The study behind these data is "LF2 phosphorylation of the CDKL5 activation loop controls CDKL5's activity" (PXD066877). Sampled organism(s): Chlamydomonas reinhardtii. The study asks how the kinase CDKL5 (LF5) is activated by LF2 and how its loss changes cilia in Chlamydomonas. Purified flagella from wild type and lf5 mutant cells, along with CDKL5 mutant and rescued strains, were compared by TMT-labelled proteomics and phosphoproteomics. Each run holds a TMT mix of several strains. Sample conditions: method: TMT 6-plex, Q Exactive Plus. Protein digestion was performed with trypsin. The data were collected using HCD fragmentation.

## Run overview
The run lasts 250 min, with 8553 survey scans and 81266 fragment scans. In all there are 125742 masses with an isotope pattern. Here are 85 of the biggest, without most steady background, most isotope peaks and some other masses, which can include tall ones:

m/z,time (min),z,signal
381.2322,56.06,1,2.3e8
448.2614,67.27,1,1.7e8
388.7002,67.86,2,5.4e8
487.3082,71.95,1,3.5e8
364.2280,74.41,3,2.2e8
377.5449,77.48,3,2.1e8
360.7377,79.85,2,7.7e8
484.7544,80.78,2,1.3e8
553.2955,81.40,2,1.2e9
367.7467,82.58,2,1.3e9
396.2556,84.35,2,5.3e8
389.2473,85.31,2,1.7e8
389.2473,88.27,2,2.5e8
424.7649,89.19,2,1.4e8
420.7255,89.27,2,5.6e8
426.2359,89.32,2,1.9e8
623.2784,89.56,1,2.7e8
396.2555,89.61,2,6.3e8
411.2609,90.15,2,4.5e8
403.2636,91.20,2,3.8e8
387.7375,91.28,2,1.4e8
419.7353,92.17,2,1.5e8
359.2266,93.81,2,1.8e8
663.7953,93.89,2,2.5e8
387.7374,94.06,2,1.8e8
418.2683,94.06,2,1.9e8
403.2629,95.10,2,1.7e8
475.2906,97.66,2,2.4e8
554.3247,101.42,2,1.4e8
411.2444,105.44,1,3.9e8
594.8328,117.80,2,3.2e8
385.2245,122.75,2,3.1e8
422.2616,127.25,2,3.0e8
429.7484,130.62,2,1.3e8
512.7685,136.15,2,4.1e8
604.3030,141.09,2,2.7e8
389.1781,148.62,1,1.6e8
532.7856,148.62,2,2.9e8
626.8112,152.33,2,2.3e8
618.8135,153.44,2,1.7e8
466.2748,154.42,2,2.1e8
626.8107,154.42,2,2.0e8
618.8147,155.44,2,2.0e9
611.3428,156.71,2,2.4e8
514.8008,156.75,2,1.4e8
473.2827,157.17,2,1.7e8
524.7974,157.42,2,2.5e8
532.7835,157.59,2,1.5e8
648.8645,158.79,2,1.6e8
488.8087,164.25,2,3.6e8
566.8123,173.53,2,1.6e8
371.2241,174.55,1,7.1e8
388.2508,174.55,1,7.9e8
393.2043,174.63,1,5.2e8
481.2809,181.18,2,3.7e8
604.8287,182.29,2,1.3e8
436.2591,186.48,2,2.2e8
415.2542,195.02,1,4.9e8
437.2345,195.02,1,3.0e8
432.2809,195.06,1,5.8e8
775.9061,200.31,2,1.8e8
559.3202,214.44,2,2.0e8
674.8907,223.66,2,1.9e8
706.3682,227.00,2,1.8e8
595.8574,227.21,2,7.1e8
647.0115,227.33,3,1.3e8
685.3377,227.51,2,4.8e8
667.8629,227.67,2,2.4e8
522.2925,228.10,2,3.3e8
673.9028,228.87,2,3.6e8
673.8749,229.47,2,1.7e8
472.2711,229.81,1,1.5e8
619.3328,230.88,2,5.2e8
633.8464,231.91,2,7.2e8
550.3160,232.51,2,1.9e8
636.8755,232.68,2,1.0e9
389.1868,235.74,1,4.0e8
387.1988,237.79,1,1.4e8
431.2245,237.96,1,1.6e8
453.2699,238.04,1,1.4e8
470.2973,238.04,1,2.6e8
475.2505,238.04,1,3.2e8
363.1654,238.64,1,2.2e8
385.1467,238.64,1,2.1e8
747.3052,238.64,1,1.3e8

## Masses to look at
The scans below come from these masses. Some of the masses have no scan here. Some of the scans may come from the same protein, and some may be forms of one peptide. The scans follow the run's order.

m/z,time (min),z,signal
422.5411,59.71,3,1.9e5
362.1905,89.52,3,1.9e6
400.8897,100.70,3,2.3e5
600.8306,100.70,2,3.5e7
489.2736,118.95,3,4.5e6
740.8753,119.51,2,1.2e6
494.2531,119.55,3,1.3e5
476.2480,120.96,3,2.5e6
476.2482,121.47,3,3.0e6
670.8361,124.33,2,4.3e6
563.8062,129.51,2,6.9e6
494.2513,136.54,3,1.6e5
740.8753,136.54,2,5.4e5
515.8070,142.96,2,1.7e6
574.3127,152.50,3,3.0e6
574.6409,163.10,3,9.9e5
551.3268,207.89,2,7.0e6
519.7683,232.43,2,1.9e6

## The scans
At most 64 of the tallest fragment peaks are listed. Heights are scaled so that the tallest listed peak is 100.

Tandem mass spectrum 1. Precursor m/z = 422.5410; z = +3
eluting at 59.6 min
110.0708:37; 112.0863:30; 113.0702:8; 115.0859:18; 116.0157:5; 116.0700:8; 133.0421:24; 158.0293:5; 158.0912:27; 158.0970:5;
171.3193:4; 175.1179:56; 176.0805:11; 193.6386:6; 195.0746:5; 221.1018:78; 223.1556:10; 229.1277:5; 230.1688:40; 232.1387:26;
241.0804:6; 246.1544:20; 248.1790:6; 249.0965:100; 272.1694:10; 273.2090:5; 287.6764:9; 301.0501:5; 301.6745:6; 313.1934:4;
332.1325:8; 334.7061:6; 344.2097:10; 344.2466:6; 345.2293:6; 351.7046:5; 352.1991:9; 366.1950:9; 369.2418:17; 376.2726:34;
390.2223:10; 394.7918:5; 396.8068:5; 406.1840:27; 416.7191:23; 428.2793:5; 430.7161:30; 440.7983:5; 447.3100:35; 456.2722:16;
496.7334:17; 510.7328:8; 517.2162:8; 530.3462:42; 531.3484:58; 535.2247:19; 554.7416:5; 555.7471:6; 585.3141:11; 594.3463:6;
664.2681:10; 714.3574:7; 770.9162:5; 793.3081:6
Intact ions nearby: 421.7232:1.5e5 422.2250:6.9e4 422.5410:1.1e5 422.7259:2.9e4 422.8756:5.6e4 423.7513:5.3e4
Assigned peaks:
mz,ion
175.1179,y(1)
230.1688,cleaved tag
430.7161,b(5)++
112.0863,immonium R-NH3
158.0912,y(1)-NH3
406.1840,y(3)
133.0421,immonium C(cam)
246.1544,y(2)
535.2247,y(4)
456.2722,b(2)-NH3
585.3141,b(3)-NH3
664.2681,y(5)
366.1950,b(4)++
517.2162,y(4)-H2O
510.7328,b(6)++
714.3574,b(4)-NH3
301.6745,b(3)++
793.3081,y(6)
193.6386,b(1)++
229.1277,y(2)-NH3
Leading candidate: (tmt)-RSEEEC(cam)AR (0.99)
From: Kinesin motor domain-containing protein (CHLRE_12g546100v5, A0A2K3D6I6)

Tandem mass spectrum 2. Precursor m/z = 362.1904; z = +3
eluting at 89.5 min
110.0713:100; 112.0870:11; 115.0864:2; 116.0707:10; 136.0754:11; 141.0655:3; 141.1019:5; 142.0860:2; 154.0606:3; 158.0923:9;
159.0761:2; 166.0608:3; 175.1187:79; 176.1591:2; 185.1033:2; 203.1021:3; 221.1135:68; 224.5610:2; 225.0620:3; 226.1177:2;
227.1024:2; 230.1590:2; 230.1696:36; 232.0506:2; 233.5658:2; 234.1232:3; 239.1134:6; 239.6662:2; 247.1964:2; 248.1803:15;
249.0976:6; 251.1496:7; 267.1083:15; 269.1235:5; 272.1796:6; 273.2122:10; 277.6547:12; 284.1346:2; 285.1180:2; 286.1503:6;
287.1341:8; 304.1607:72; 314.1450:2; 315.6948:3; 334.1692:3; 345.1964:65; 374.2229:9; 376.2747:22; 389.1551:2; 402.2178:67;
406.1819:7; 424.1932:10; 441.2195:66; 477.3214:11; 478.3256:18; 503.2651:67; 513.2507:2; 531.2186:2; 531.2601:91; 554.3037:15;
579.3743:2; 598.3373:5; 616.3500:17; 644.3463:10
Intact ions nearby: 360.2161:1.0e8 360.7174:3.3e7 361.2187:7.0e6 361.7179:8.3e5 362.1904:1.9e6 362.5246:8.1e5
Assigned peaks:
mz,ion
110.0713,immonium H
531.2601,b(3)
175.1187,y(1)
304.1607,y(2)
221.1135,y(3)++
503.2651,a(3)
402.2178,b(2)
441.2195,y(3)
345.1964,b(1)
230.1696,cleaved tag
616.3500,a(4)
267.1083,int. HE
554.3037,y(4)
277.6547,y(4)++
112.0870,immonium R-NH3
644.3463,b(4)
424.1932,y(3)-NH3
158.0923,y(1)-NH3
374.2229,a(2)
287.1341,y(2)-NH3
251.1496,int. LH
286.1503,y(2)-H2O
249.0976,int. HE-H2O
239.1134,int. HE-CO
513.2507,b(3)-H2O
Leading candidate: (tmt)-N(deam)GELHER (0.99)
From: Kinesin motor domain-containing protein (CHLRE_12g546100v5, A0A2K3D6I6)

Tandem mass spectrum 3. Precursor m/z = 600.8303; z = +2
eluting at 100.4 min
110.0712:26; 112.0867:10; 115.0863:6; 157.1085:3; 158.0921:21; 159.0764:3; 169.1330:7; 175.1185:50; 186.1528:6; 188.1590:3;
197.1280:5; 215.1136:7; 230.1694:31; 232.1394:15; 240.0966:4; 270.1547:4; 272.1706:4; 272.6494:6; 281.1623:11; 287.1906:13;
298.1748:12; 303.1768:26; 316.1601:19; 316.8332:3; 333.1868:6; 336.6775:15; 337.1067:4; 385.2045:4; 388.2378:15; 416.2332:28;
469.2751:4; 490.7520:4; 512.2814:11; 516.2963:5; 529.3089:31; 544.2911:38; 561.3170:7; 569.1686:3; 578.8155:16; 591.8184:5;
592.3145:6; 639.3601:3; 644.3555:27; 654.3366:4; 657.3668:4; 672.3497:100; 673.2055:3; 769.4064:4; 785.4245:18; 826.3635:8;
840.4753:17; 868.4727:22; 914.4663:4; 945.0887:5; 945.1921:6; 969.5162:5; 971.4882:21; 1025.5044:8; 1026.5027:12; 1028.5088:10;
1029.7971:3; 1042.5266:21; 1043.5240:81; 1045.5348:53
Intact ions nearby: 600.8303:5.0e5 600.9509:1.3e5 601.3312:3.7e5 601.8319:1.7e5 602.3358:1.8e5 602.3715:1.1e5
Assigned peaks:
mz,ion
672.3497,b(4)
175.1185,y(1)
544.2911,b(3)
230.1694,cleaved tag
529.3089,y(5)
416.2332,b(2)
644.3555,a(4)
868.4727,b(6)
158.0921,y(1)-NH3
316.1601,y(3)-NH3
785.4245,y(7)
840.4753,a(6)
232.1394,y(2)
388.2378,a(2)
287.1906,b(1)
298.1748,int. PVT
512.2814,y(5)-NH3
112.0867,immonium R-NH3
169.1330,int. PV-CO
215.1136,y(2)-NH3
592.3145,prec-NH3++
333.1868,y(3)
516.2963,a(3)
969.5162,b(7)
197.1280,int. PV
591.8184,prec-H2O++
657.3668,y(6)
914.4663,y(8)
769.4064,b(5)
654.3366,b(4)-H2O
159.0764,int. TG
639.3601,y(6)-H2O
157.1085,y(1)-H2O
Leading candidate: (tmt)-GEQQPVTGR (0.99)
From: Kinesin motor domain-containing protein (CHLRE_12g546100v5, A0A2K3D6I6)

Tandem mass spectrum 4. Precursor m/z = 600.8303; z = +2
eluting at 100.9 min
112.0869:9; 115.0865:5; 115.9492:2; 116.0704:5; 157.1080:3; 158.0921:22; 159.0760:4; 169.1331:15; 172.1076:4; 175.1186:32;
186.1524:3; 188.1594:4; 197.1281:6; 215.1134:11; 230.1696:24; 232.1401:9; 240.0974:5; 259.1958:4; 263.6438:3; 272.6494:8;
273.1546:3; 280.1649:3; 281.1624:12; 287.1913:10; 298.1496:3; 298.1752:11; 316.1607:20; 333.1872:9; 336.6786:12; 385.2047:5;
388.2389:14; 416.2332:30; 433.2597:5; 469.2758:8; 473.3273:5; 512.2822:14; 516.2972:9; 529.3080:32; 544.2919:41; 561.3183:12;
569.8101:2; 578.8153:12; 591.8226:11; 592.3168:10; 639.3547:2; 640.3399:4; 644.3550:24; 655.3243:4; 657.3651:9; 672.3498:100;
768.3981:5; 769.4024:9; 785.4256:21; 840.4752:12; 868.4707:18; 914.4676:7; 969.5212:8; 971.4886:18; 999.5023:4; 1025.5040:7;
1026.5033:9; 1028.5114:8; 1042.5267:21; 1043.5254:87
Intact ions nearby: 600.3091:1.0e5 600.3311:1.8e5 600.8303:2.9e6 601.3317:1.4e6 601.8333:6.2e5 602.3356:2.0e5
Same precursor as scan 3. Shared peaks include scan 3's b(7), y(1), y(2), y(3), y(5), y(6), y(7) and y(8).
Assigned peaks:
mz,ion
672.3498,b(4)
544.2919,b(3)
175.1186,y(1)
529.3080,y(5)
416.2332,b(2)
230.1696,cleaved tag
644.3550,a(4)
158.0921,y(1)-NH3
785.4256,y(7)
316.1607,y(3)-NH3
868.4707,b(6)
169.1331,int. PV-CO
512.2822,y(5)-NH3
388.2389,a(2)
840.4752,a(6)
215.1134,y(2)-NH3
298.1752,int. PVT
591.8226,prec-H2O++
592.3168,prec-NH3++
287.1913,b(1)
657.3651,y(6)
516.2972,a(3)
333.1872,y(3)
232.1401,y(2)
112.0869,immonium R-NH3
769.4024,b(5)
969.5212,b(7)
914.4676,y(8)
197.1281,int. PV
768.3981,y(7)-NH3
159.0760,int. TG
655.3243,b(4)-NH3
640.3399,y(6)-NH3
259.1958,a(1)
157.1080,y(1)-H2O
280.1649,int. PVT-H2O
639.3547,y(6)-H2O
Leading candidate: (tmt)-GEQQPVTGR (0.99)
From: Kinesin motor domain-containing protein (CHLRE_12g546100v5, A0A2K3D6I6)

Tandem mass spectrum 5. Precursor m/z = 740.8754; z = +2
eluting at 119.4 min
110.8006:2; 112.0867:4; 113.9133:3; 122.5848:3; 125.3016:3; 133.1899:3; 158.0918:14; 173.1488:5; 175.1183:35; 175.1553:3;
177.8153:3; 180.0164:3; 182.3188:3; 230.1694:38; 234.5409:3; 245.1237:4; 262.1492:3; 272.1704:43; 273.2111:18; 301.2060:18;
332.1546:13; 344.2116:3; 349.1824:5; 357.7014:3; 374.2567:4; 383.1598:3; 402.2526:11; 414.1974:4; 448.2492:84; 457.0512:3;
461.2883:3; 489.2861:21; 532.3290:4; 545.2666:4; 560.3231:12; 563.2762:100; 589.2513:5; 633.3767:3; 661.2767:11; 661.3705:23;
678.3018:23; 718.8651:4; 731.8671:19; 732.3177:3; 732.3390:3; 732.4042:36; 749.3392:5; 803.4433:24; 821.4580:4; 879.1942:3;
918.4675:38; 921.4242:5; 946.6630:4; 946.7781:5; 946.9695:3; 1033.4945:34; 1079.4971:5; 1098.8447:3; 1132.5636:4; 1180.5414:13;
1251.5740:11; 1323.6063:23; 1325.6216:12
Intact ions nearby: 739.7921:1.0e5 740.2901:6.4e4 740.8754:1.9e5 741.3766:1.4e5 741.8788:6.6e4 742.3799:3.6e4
Assigned peaks:
mz,ion
563.2762,y(5)
448.2492,y(4)
918.4675,b(8)
230.1694,cleaved tag
732.4042,b(6)
175.1183,y(1)
1033.4945,b(9)
803.4433,b(7)
661.3705,b(5)
678.3018,y(6)
489.2861,b(3)
731.8671,prec-H2O++
301.2060,b(1)
273.2111,a(1)
158.0918,y(1)-NH3
1180.5414,y(12)
332.1546,y(3)-NH3
560.3231,b(4)
661.2767,y(6)-NH3
402.2526,b(2)
1079.4971,y(11)
921.4242,y(9)
349.1824,y(3)
749.3392,y(7)
532.3290,a(4)
374.2567,a(2)
1132.5636,b(10)
112.0867,immonium R-NH3
245.1237,y(2)-NH3
545.2666,y(5)-H2O
461.2883,a(3)
633.3767,a(5)
262.1492,y(2)
732.3177,y(7)-NH3
Leading candidate: (tmt)-ATSATAAN(deam)DVSSR (0.99)
From: Kinesin motor domain-containing protein (CHLRE_12g546100v5, A0A2K3D6I6)

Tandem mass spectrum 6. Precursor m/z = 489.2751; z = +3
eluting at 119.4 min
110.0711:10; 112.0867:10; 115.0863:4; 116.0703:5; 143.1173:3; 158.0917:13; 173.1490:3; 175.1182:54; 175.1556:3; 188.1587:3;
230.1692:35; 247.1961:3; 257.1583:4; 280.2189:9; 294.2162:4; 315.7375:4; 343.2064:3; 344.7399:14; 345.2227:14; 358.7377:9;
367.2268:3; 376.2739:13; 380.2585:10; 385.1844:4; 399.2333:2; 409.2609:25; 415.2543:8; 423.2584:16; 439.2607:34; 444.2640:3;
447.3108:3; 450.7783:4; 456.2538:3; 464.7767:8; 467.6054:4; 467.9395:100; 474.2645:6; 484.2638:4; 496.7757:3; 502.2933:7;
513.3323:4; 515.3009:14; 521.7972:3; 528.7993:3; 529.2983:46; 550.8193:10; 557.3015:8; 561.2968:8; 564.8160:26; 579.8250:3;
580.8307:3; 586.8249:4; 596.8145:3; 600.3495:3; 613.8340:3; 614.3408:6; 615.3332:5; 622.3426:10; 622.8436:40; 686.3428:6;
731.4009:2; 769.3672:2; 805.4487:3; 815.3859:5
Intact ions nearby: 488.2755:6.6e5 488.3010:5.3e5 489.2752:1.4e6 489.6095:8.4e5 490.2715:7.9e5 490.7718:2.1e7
Assigned peaks:
mz,ion
467.9395,prec-CH4SO+++
175.1182,y(1)
230.1692,cleaved tag
423.2584,b(3)++
345.2227,y(3)
158.0917,y(1)-NH3
112.0867,immonium R-NH3
358.7377,b(2)++
557.3015,y(5)-CH4SO
561.2968,b(5)++
474.2645,y(4)
686.3428,y(6)-CH4SO
815.3859,y(7)-CH4SO
257.1583,y(2)-NH3
294.2162,b(1)++
456.2538,y(4)-H2O
596.8145,b(6)++
496.7757,b(4)++
Leading candidate: (tmt)-K(tmt)EEM(ox)EAVR (0.95)
From: Kinesin motor domain-containing protein (CHLRE_12g546100v5, A0A2K3D6I6)

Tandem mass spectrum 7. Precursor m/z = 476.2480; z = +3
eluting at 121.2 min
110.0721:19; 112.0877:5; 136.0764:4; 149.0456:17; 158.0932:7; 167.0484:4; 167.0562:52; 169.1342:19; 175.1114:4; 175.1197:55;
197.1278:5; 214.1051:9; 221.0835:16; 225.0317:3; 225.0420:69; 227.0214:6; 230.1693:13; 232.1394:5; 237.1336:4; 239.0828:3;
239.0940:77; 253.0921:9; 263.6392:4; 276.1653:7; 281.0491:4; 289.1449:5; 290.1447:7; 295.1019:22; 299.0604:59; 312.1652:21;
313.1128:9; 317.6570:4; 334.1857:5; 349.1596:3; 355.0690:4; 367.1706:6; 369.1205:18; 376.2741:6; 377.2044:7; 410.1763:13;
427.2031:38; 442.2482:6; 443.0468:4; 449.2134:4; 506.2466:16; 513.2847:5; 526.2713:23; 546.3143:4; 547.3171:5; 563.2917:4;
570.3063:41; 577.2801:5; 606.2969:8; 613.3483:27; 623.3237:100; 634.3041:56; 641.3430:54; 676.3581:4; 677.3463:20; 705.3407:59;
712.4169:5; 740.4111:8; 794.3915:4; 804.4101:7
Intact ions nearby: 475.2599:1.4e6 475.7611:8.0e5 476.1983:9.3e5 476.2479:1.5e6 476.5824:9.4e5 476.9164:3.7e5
Assigned peaks:
mz,ion
623.3237,y(5)
705.3407,b(5)
634.3041,b(4)
175.1197,y(1)
641.3430,b(5)-CH4SO
570.3063,b(4)-CH4SO
427.2031,y(3)
526.2713,y(4)
312.1652,y(5)++
677.3463,a(5)
169.1342,int. VP-CO
110.0721,immonium H
506.2466,b(2)
230.1693,cleaved tag
410.1763,y(3)-NH3
253.0921,int. HD
214.1051,y(3)++
606.2969,y(5)-NH3
740.4111,b(6)-CH4SO
377.2044,b(1)
290.1447,y(2)
804.4101,b(6)
158.0932,y(1)-NH3
442.2482,b(2)-CH4SO
334.1857,int. PVH
112.0877,immonium R-NH3
197.1278,int. VP
577.2801,b(3)
513.2847,b(3)-CH4SO
237.1336,int. VH
263.6392,y(4)++
449.2134,int. PVHD
Leading candidate: (tmt)-M(ox)EAGAVPVHDR (0.99)
From: Kinesin motor domain-containing protein (CHLRE_12g546100v5, A0A2K3D6I6)

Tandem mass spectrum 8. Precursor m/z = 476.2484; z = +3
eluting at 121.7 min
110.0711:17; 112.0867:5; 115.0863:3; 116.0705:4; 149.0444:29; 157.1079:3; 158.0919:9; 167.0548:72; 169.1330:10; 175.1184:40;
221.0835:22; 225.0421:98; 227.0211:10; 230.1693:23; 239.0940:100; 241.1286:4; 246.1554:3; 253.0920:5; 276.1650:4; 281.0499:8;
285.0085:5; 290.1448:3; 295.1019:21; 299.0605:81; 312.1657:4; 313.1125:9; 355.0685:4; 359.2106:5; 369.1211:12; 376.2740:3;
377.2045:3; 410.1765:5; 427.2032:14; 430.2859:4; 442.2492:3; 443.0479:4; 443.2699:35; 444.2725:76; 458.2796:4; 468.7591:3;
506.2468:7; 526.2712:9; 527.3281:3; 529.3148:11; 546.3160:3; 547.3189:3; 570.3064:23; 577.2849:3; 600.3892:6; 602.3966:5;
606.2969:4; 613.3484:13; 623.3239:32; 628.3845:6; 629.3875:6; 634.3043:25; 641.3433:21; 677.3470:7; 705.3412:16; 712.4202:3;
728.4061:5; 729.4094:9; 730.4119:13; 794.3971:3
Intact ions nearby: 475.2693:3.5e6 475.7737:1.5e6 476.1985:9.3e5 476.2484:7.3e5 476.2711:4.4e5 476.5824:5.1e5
The same precursor as scan 7. Recurring here: that scan's b(4), b(5), y(1), y(2), y(3), y(4), y(5) and y(5)++.
Assigned peaks:
mz,ion
175.1184,y(1)
623.3239,y(5)
634.3043,b(4)
230.1693,cleaved tag
570.3064,b(4)-CH4SO
641.3433,b(5)-CH4SO
110.0711,immonium H
705.3412,b(5)
427.2032,y(3)
526.2712,y(4)
158.0919,y(1)-NH3
677.3470,a(5)
506.2468,b(2)
410.1765,y(3)-NH3
112.0867,immonium R-NH3
312.1657,y(5)++
606.2969,y(5)-NH3
577.2849,b(3)
442.2492,b(2)-CH4SO
377.2045,b(1)
290.1448,y(2)
157.1079,y(1)-H2O
Leading candidate: (tmt)-M(ox)EAGAVPVHDR (0.99)
From: Kinesin motor domain-containing protein (CHLRE_12g546100v5, A0A2K3D6I6)

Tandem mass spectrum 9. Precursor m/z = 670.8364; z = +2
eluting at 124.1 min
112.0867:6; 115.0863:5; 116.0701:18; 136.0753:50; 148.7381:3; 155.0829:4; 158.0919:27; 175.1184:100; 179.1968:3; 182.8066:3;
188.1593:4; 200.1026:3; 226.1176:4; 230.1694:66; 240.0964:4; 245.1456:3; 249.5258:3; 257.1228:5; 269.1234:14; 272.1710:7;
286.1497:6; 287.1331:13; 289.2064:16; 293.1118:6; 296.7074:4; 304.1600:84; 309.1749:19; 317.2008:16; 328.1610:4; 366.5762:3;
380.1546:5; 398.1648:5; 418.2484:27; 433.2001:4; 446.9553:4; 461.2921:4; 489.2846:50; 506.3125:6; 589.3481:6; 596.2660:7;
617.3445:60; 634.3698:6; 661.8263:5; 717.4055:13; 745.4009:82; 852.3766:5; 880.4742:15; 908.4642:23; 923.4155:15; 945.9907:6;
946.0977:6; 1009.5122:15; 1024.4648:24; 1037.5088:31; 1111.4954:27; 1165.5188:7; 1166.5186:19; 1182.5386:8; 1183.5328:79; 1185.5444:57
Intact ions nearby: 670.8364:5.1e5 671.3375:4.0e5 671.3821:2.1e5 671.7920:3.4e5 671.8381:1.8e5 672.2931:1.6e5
Assigned peaks:
mz,ion
175.1184,y(1)
304.1600,y(2)
745.4009,b(5)
230.1694,cleaved tag
617.3445,b(4)
489.2846,b(3)
136.0753,immonium Y
1037.5088,b(7)
418.2484,b(2)
158.0919,y(1)-NH3
1024.4648,y(8)
908.4642,b(6)
317.2008,b(1)
289.2064,a(1)
1009.5122,a(7)
923.4155,y(7)
880.4742,a(6)
287.1331,y(2)-NH3
717.4055,a(5)
596.2660,y(4)
112.0867,immonium R-NH3
589.3481,a(4)
286.1497,y(2)-H2O
293.1118,int. YE
257.1228,int. QQ
661.8263,prec-H2O++
852.3766,y(6)
433.2001,y(3)
461.2921,a(3)
328.1610,int. AQQ
200.1026,int. AQ
Leading candidate: (tmt)-STAQQYEER (0.99)
From: Kinesin motor domain-containing protein (CHLRE_12g546100v5, A0A2K3D6I6)

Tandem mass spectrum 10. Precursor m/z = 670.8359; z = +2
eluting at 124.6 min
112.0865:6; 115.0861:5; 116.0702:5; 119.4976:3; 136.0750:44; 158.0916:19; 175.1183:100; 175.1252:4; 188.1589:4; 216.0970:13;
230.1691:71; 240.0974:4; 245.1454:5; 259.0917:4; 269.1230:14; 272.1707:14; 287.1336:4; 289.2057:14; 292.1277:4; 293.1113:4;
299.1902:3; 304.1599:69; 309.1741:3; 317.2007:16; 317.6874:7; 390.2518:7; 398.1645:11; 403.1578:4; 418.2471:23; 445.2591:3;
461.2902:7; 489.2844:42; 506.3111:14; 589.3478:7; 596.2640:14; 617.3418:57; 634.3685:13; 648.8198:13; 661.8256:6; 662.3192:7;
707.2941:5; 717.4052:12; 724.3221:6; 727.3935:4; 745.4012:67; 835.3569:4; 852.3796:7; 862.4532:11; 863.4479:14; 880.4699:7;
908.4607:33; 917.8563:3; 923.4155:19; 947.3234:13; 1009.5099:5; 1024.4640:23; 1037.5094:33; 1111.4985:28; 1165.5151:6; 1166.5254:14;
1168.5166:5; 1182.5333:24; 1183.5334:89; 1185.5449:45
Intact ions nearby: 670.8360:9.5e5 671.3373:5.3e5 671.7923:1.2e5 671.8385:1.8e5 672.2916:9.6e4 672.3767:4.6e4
Same precursor as scan 9. Shared peaks include scan 9's b(6), b(7), y(1), y(2), y(4), y(6), y(7) and y(8).
Assigned peaks:
mz,ion
175.1183,y(1)
230.1691,cleaved tag
304.1599,y(2)
745.4012,b(5)
617.3418,b(4)
136.0750,immonium Y
489.2844,b(3)
1037.5094,b(7)
908.4607,b(6)
418.2471,b(2)
1024.4640,y(8)
923.4155,y(7)
158.0916,y(1)-NH3
317.2007,b(1)
289.2057,a(1)
596.2640,y(4)
717.4052,a(5)
390.2518,a(2)
852.3796,y(6)
662.3192,prec-NH3++
461.2902,a(3)
880.4699,a(6)
589.3478,a(4)
661.8256,prec-H2O++
112.0865,immonium R-NH3
724.3221,y(5)
1009.5099,a(7)
707.2941,y(5)-NH3
259.0917,int. EE
293.1113,int. YE
835.3569,y(6)-NH3
287.1336,y(2)-NH3
727.3935,b(5)-H2O
292.1277,int. QY
Leading candidate: (tmt)-STAQQYEER (0.99)
From: Kinesin motor domain-containing protein (CHLRE_12g546100v5, A0A2K3D6I6)

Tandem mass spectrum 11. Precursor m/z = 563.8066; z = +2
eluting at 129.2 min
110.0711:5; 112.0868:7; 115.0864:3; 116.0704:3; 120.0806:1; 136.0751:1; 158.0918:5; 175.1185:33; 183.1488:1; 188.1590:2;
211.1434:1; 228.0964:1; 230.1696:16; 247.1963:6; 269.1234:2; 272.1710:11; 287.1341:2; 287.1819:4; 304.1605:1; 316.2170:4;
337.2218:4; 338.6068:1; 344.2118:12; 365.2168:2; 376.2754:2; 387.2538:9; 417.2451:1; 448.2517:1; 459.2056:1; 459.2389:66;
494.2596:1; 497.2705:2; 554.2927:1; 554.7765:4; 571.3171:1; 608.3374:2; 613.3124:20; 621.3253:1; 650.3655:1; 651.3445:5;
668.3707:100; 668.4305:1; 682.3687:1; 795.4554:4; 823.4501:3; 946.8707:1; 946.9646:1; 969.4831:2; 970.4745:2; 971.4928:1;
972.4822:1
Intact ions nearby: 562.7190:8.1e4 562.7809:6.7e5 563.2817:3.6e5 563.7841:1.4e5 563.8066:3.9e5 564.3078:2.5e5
Assigned peaks:
mz,ion
668.3707,y(6)
459.2389,b(2)
175.1185,y(1)
613.3124,b(4)
230.1696,cleaved tag
344.2118,b(1)
112.0868,immonium R-NH3
158.0918,y(1)-NH3
651.3445,y(6)-NH3
795.4554,a(6)
316.2170,a(1)
823.4501,b(6)
497.2705,y(4)-NH3
365.2168,int. PGPI
287.1341,y(2)-NH3
211.1434,int. PI
571.3171,y(5)
494.2596,int. PGPIE
183.1488,int. PI-CO
554.2927,y(5)-NH3
304.1605,y(2)
650.3655,y(6)-H2O
417.2451,y(3)
Leading candidate: (tmt)-NDPGPIER (0.99)
From: Kinesin motor domain-containing protein (CHLRE_12g546100v5, A0A2K3D6I6)

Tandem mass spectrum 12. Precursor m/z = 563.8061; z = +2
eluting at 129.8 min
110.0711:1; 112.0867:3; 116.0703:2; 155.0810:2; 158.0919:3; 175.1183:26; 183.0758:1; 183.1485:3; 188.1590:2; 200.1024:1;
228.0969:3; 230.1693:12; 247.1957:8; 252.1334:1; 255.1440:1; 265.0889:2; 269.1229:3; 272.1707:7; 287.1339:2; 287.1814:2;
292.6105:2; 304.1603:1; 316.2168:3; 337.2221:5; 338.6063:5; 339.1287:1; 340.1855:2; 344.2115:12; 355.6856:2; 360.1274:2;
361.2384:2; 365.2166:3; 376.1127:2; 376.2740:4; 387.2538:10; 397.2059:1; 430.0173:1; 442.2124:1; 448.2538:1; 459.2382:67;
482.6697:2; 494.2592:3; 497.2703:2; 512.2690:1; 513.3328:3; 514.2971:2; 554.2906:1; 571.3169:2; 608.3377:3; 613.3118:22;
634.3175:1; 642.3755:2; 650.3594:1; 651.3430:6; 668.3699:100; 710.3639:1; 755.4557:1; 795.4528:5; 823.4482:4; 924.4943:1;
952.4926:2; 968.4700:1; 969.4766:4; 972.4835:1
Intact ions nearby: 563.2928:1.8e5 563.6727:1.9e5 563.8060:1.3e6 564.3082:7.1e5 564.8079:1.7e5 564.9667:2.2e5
Same precursor as scan 11. Recurring here: scan 11's b(1), b(2), b(4), b(6), y(1), y(2), y(5) and y(6).
Assigned peaks:
mz,ion
668.3699,y(6)
459.2382,b(2)
175.1183,y(1)
613.3118,b(4)
230.1693,cleaved tag
344.2115,b(1)
651.3430,y(6)-NH3
795.4528,a(6)
823.4482,b(6)
112.0867,immonium R-NH3
365.2166,int. PGPI
158.0919,y(1)-NH3
316.2168,a(1)
494.2592,int. PGPIE
155.0810,int. PG
287.1339,y(2)-NH3
952.4926,b(7)
340.1855,int. PIE
497.2703,y(4)-NH3
514.2971,y(4)
571.3169,y(5)
554.2906,y(5)-NH3
442.2124,b(2)-NH3
252.1334,int. PGP
304.1603,y(2)
650.3594,y(6)-H2O
710.3639,b(5)
924.4943,a(7)
397.2059,int. GPIE
Leading candidate: (tmt)-NDPGPIER (0.99)
From: Kinesin motor domain-containing protein (CHLRE_12g546100v5, A0A2K3D6I6)

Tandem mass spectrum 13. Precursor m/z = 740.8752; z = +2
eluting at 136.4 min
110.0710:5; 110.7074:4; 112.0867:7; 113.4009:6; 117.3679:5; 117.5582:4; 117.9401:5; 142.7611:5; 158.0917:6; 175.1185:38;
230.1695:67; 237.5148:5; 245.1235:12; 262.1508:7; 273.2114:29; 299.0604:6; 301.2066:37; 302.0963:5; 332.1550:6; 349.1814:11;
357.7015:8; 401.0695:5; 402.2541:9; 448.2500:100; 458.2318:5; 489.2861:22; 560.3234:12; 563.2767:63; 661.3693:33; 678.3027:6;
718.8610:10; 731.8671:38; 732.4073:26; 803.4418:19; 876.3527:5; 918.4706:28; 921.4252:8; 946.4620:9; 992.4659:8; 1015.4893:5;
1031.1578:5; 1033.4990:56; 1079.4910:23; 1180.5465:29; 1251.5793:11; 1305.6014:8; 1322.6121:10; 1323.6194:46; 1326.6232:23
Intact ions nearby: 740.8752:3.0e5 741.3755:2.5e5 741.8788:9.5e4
Same precursor as scan 5, but 17 min later. Shared peaks include that scan's y(2), y(3), y(4), y(5), y(6), y(9), y(11) and y(12).
Assigned peaks:
mz,ion
448.2500,y(4)
230.1695,cleaved tag
563.2767,y(5)
1033.4990,b(9)
175.1185,y(1)
731.8671,prec-H2O++
301.2066,b(1)
661.3693,b(5)
1180.5465,y(12)
273.2114,a(1)
918.4706,b(8)
732.4073,b(6)
1079.4910,y(11)
489.2861,b(3)
803.4418,b(7)
560.3234,b(4)
245.1235,y(2)-NH3
349.1814,y(3)
402.2541,b(2)
992.4659,y(10)
921.4252,y(9)
262.1508,y(2)
112.0867,immonium R-NH3
332.1550,y(3)-NH3
678.3027,y(6)
158.0917,y(1)-NH3
1015.4893,b(9)-H2O
302.0963,int. AN(deam)D
Leading candidate: (tmt)-ATSATAAN(deam)DVSSR (0.99)
From: Kinesin motor domain-containing protein (CHLRE_12g546100v5, A0A2K3D6I6)

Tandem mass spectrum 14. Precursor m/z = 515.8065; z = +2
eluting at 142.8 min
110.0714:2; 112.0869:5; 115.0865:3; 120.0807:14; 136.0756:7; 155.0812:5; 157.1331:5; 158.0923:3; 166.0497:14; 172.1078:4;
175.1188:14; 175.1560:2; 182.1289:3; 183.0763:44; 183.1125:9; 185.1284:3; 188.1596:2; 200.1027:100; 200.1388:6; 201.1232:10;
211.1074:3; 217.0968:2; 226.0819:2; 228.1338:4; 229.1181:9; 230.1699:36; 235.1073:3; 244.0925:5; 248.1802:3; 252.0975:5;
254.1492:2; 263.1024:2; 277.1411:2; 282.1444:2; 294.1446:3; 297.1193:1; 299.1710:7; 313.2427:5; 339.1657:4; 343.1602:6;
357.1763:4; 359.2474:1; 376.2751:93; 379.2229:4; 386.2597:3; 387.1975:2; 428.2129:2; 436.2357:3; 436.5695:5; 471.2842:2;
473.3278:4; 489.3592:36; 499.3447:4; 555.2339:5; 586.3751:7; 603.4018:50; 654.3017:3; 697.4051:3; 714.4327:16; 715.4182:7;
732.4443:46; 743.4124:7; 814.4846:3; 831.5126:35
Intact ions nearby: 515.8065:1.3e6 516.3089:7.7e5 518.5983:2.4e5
Assigned peaks:
mz,ion
200.1027,b(2)
376.2751,y(1)
603.4018,y(3)
732.4443,y(4)
183.0763,b(2)-NH3
230.1699,cleaved tag
489.3592,y(2)
831.5126,y(5)
714.4327,y(4)-H2O
201.1232,int. VE-CO
229.1181,int. VE
586.3751,y(3)-NH3
715.4182,y(4)-NH3
299.1710,b(3)
200.1388,int. QV-CO
343.1602,int. VEN
244.0925,int. EN
172.1078,a(2)
228.1338,int. QV
357.1763,int. QVE
339.1657,int. QVE-H2O
211.1074,int. VE-H2O
814.4846,y(5)-NH3
282.1444,b(3)-NH3
471.2842,y(6)-H2O++
428.2129,b(4)
226.0819,int. EN-H2O
359.2474,y(1)-NH3
Leading candidate: AQVENLK(tmt) (0.98)
From: Kinesin motor domain-containing protein (CHLRE_12g546100v5, A0A2K3D6I6)

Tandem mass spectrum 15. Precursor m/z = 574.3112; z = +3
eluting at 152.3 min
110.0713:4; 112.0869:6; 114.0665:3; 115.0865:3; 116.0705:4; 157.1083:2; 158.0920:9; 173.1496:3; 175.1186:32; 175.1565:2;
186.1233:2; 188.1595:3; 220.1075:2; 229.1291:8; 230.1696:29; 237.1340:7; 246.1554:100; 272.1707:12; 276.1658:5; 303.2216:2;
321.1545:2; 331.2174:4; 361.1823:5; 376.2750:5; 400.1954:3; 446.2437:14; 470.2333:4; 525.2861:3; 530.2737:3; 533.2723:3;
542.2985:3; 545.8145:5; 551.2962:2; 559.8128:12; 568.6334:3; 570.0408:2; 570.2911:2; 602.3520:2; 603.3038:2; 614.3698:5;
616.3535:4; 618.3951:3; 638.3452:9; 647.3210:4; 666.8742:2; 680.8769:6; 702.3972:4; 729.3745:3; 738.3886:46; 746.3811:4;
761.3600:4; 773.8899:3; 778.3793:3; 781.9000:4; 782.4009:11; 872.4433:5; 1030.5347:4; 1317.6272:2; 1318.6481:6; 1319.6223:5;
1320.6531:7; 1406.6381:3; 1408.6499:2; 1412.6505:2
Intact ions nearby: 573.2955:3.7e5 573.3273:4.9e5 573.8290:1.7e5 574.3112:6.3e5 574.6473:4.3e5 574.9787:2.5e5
Assigned peaks:
mz,ion
246.1554,y(2)
738.3886,b(9)++
175.1186,y(1)
230.1696,cleaved tag
446.2437,b(2)
559.8128,b(6)++
158.0920,y(1)-NH3
638.3452,y(9)++
229.1291,y(2)-NH3
680.8769,b(8)++
112.0869,immonium R-NH3
361.1823,y(3)
331.2174,b(1)
616.3535,b(7)++
647.3210,b(4)
761.3600,b(5)
533.2723,b(3)
568.6334,prec-NH3+++
303.2216,a(1)
551.2962,b(6)-NH3++
157.1083,y(1)-H2O
603.3038,y(5)
Leading candidate: (tmt)-TDSNNK(tmt)LEDAR (0.99)
From: Kinesin motor domain-containing protein (CHLRE_12g546100v5, A0A2K3D6I6)

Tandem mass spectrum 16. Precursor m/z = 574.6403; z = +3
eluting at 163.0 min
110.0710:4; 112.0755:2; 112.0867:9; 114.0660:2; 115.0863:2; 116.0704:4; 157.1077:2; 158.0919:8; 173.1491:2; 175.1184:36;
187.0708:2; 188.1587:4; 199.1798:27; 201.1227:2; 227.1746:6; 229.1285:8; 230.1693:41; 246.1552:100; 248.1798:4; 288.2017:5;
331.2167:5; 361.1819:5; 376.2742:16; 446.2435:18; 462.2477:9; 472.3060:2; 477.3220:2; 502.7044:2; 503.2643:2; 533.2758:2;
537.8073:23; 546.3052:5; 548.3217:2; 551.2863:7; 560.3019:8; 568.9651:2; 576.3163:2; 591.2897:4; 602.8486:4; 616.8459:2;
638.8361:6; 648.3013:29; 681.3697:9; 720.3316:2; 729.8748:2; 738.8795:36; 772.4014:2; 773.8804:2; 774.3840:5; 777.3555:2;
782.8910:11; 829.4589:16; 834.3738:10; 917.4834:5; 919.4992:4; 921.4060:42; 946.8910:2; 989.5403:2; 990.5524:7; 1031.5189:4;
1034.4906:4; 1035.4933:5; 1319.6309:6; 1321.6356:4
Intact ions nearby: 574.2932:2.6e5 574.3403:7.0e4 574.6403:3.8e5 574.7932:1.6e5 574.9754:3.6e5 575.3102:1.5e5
Against scan 15, this peptide measures about 0.99 Da heavier. Shared peaks include scan 15's b(1), b(2), b(3), y(1), y(2) and y(3). Shifted by that mass, divided by the ion's charge: that scan's b(4) to 648.3013, b(6)++ to 560.3019, b(7)++ to 616.8459, b(8)++ to 681.3697, b(9)++ to 738.8795.
Assigned peaks:
mz,ion
246.1552,y(2)
230.1693,cleaved tag
738.8795,b(9)++
175.1184,y(1)
648.3013,b(4)
537.8073,y(7)++
446.2435,b(2)
112.0867,immonium R-NH3
681.3697,b(8)++
560.3019,b(6)++
229.1285,y(2)-NH3
158.0919,y(1)-NH3
638.8361,y(9)++
331.2167,b(1)
361.1819,y(3)
616.8459,b(7)++
729.8748,b(9)-H2O++
568.9651,prec-NH3+++
533.2758,b(3)
187.0708,int. DA
157.1077,y(1)-H2O
472.3060,int. NK(tmt)
Leading candidate: (tmt)-TDSN(deam)NK(tmt)LEDAR (0.99)
From: Kinesin motor domain-containing protein (CHLRE_12g546100v5, A0A2K3D6I6)

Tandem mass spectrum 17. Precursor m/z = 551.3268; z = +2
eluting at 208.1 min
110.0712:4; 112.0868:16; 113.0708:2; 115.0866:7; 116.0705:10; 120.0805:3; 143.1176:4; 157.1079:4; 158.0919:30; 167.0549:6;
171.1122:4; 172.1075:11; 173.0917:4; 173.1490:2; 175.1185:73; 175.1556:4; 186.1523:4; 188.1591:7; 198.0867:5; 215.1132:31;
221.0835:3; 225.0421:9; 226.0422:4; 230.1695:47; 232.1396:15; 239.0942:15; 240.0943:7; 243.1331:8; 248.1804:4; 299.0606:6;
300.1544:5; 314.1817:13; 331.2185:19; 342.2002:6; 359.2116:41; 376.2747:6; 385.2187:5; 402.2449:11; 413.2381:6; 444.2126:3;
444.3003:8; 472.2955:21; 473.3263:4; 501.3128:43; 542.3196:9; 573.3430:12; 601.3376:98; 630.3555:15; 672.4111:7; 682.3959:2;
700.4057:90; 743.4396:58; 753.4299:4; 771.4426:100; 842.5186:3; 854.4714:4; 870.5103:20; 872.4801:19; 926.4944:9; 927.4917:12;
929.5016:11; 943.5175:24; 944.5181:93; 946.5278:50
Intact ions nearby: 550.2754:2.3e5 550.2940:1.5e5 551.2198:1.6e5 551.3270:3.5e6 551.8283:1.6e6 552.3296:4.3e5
Assigned peaks:
mz,ion
771.4426,b(5)
601.3376,b(3)
700.4057,b(4)
175.1185,y(1)
743.4396,y(7)
230.1695,cleaved tag
501.3128,y(5)
359.2116,b(1)
215.1132,y(2)-NH3
158.0919,y(1)-NH3
472.2955,b(2)
870.5103,b(6)
331.2185,a(1)
112.0868,immonium R-NH3
630.3555,y(6)
232.1396,y(2)
314.1817,y(3)-NH3
573.3430,a(3)
402.2449,y(4)
542.3196,prec-H2O++
444.3003,a(2)
243.1331,int. LE
672.4111,a(4)
342.2002,int. LEV
413.2381,int. LEVA
300.1544,int. EVA
385.2187,y(4)-NH3
171.1122,int. VA
143.1176,int. VA-CO
157.1079,y(1)-H2O
753.4299,b(5)-H2O
842.5186,a(6)
682.3959,b(4)-H2O
Leading candidate: (tmt)-ELEVAVGR (0.99)
From: Kinesin motor domain-containing protein (CHLRE_12g546100v5, A0A2K3D6I6)

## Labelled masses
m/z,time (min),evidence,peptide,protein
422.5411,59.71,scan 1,(tmt)-RSEEEC(cam)AR,Kinesin motor domain-containing protein (A0A2K3D6I6)
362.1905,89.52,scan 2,(tmt)-N(deam)GELHER,Kinesin motor domain-containing protein (A0A2K3D6I6)
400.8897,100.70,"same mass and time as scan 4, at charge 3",(tmt)-GEQQPVTGR,Kinesin motor domain-containing protein (A0A2K3D6I6)
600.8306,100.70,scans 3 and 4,(tmt)-GEQQPVTGR,Kinesin motor domain-containing protein (A0A2K3D6I6)
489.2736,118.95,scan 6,(tmt)-K(tmt)EEM(ox)EAVR,Kinesin motor domain-containing protein (A0A2K3D6I6)
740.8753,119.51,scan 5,(tmt)-ATSATAAN(deam)DVSSR,Kinesin motor domain-containing protein (A0A2K3D6I6)
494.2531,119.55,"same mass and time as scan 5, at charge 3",(tmt)-ATSATAAN(deam)DVSSR,Kinesin motor domain-containing protein (A0A2K3D6I6)
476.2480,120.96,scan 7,(tmt)-M(ox)EAGAVPVHDR,Kinesin motor domain-containing protein (A0A2K3D6I6)
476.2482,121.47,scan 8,(tmt)-M(ox)EAGAVPVHDR,Kinesin motor domain-containing protein (A0A2K3D6I6)
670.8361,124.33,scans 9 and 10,(tmt)-STAQQYEER,Kinesin motor domain-containing protein (A0A2K3D6I6)
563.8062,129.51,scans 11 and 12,(tmt)-NDPGPIER,Kinesin motor domain-containing protein (A0A2K3D6I6)
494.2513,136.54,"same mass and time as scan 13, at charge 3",(tmt)-ATSATAAN(deam)DVSSR,Kinesin motor domain-containing protein (A0A2K3D6I6)
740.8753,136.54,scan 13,(tmt)-ATSATAAN(deam)DVSSR,Kinesin motor domain-containing protein (A0A2K3D6I6)
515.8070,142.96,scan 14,AQVENLK(tmt),Kinesin motor domain-containing protein (A0A2K3D6I6)
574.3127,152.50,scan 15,(tmt)-TDSNNK(tmt)LEDAR,Kinesin motor domain-containing protein (A0A2K3D6I6)
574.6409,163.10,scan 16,(tmt)-TDSN(deam)NK(tmt)LEDAR,Kinesin motor domain-containing protein (A0A2K3D6I6)
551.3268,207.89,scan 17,(tmt)-ELEVAVGR,Kinesin motor domain-containing protein (A0A2K3D6I6)
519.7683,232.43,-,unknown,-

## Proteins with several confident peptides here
- Scans 1, 2, 3, 4, 5, 6, 7, 8, 9, 10, 11, 12, 13, 14, 15, 16 and 17: 11 peptides of Kinesin motor domain-containing protein (CHLRE_12g546100v5, A0A2K3D6I6). These scans cover residues 268-280, 294-302, 475-482, 596-604, 609-616, 649-659, 661-668, 729-735, 791-801, 831-837 and 934-941 of its 1054 residues.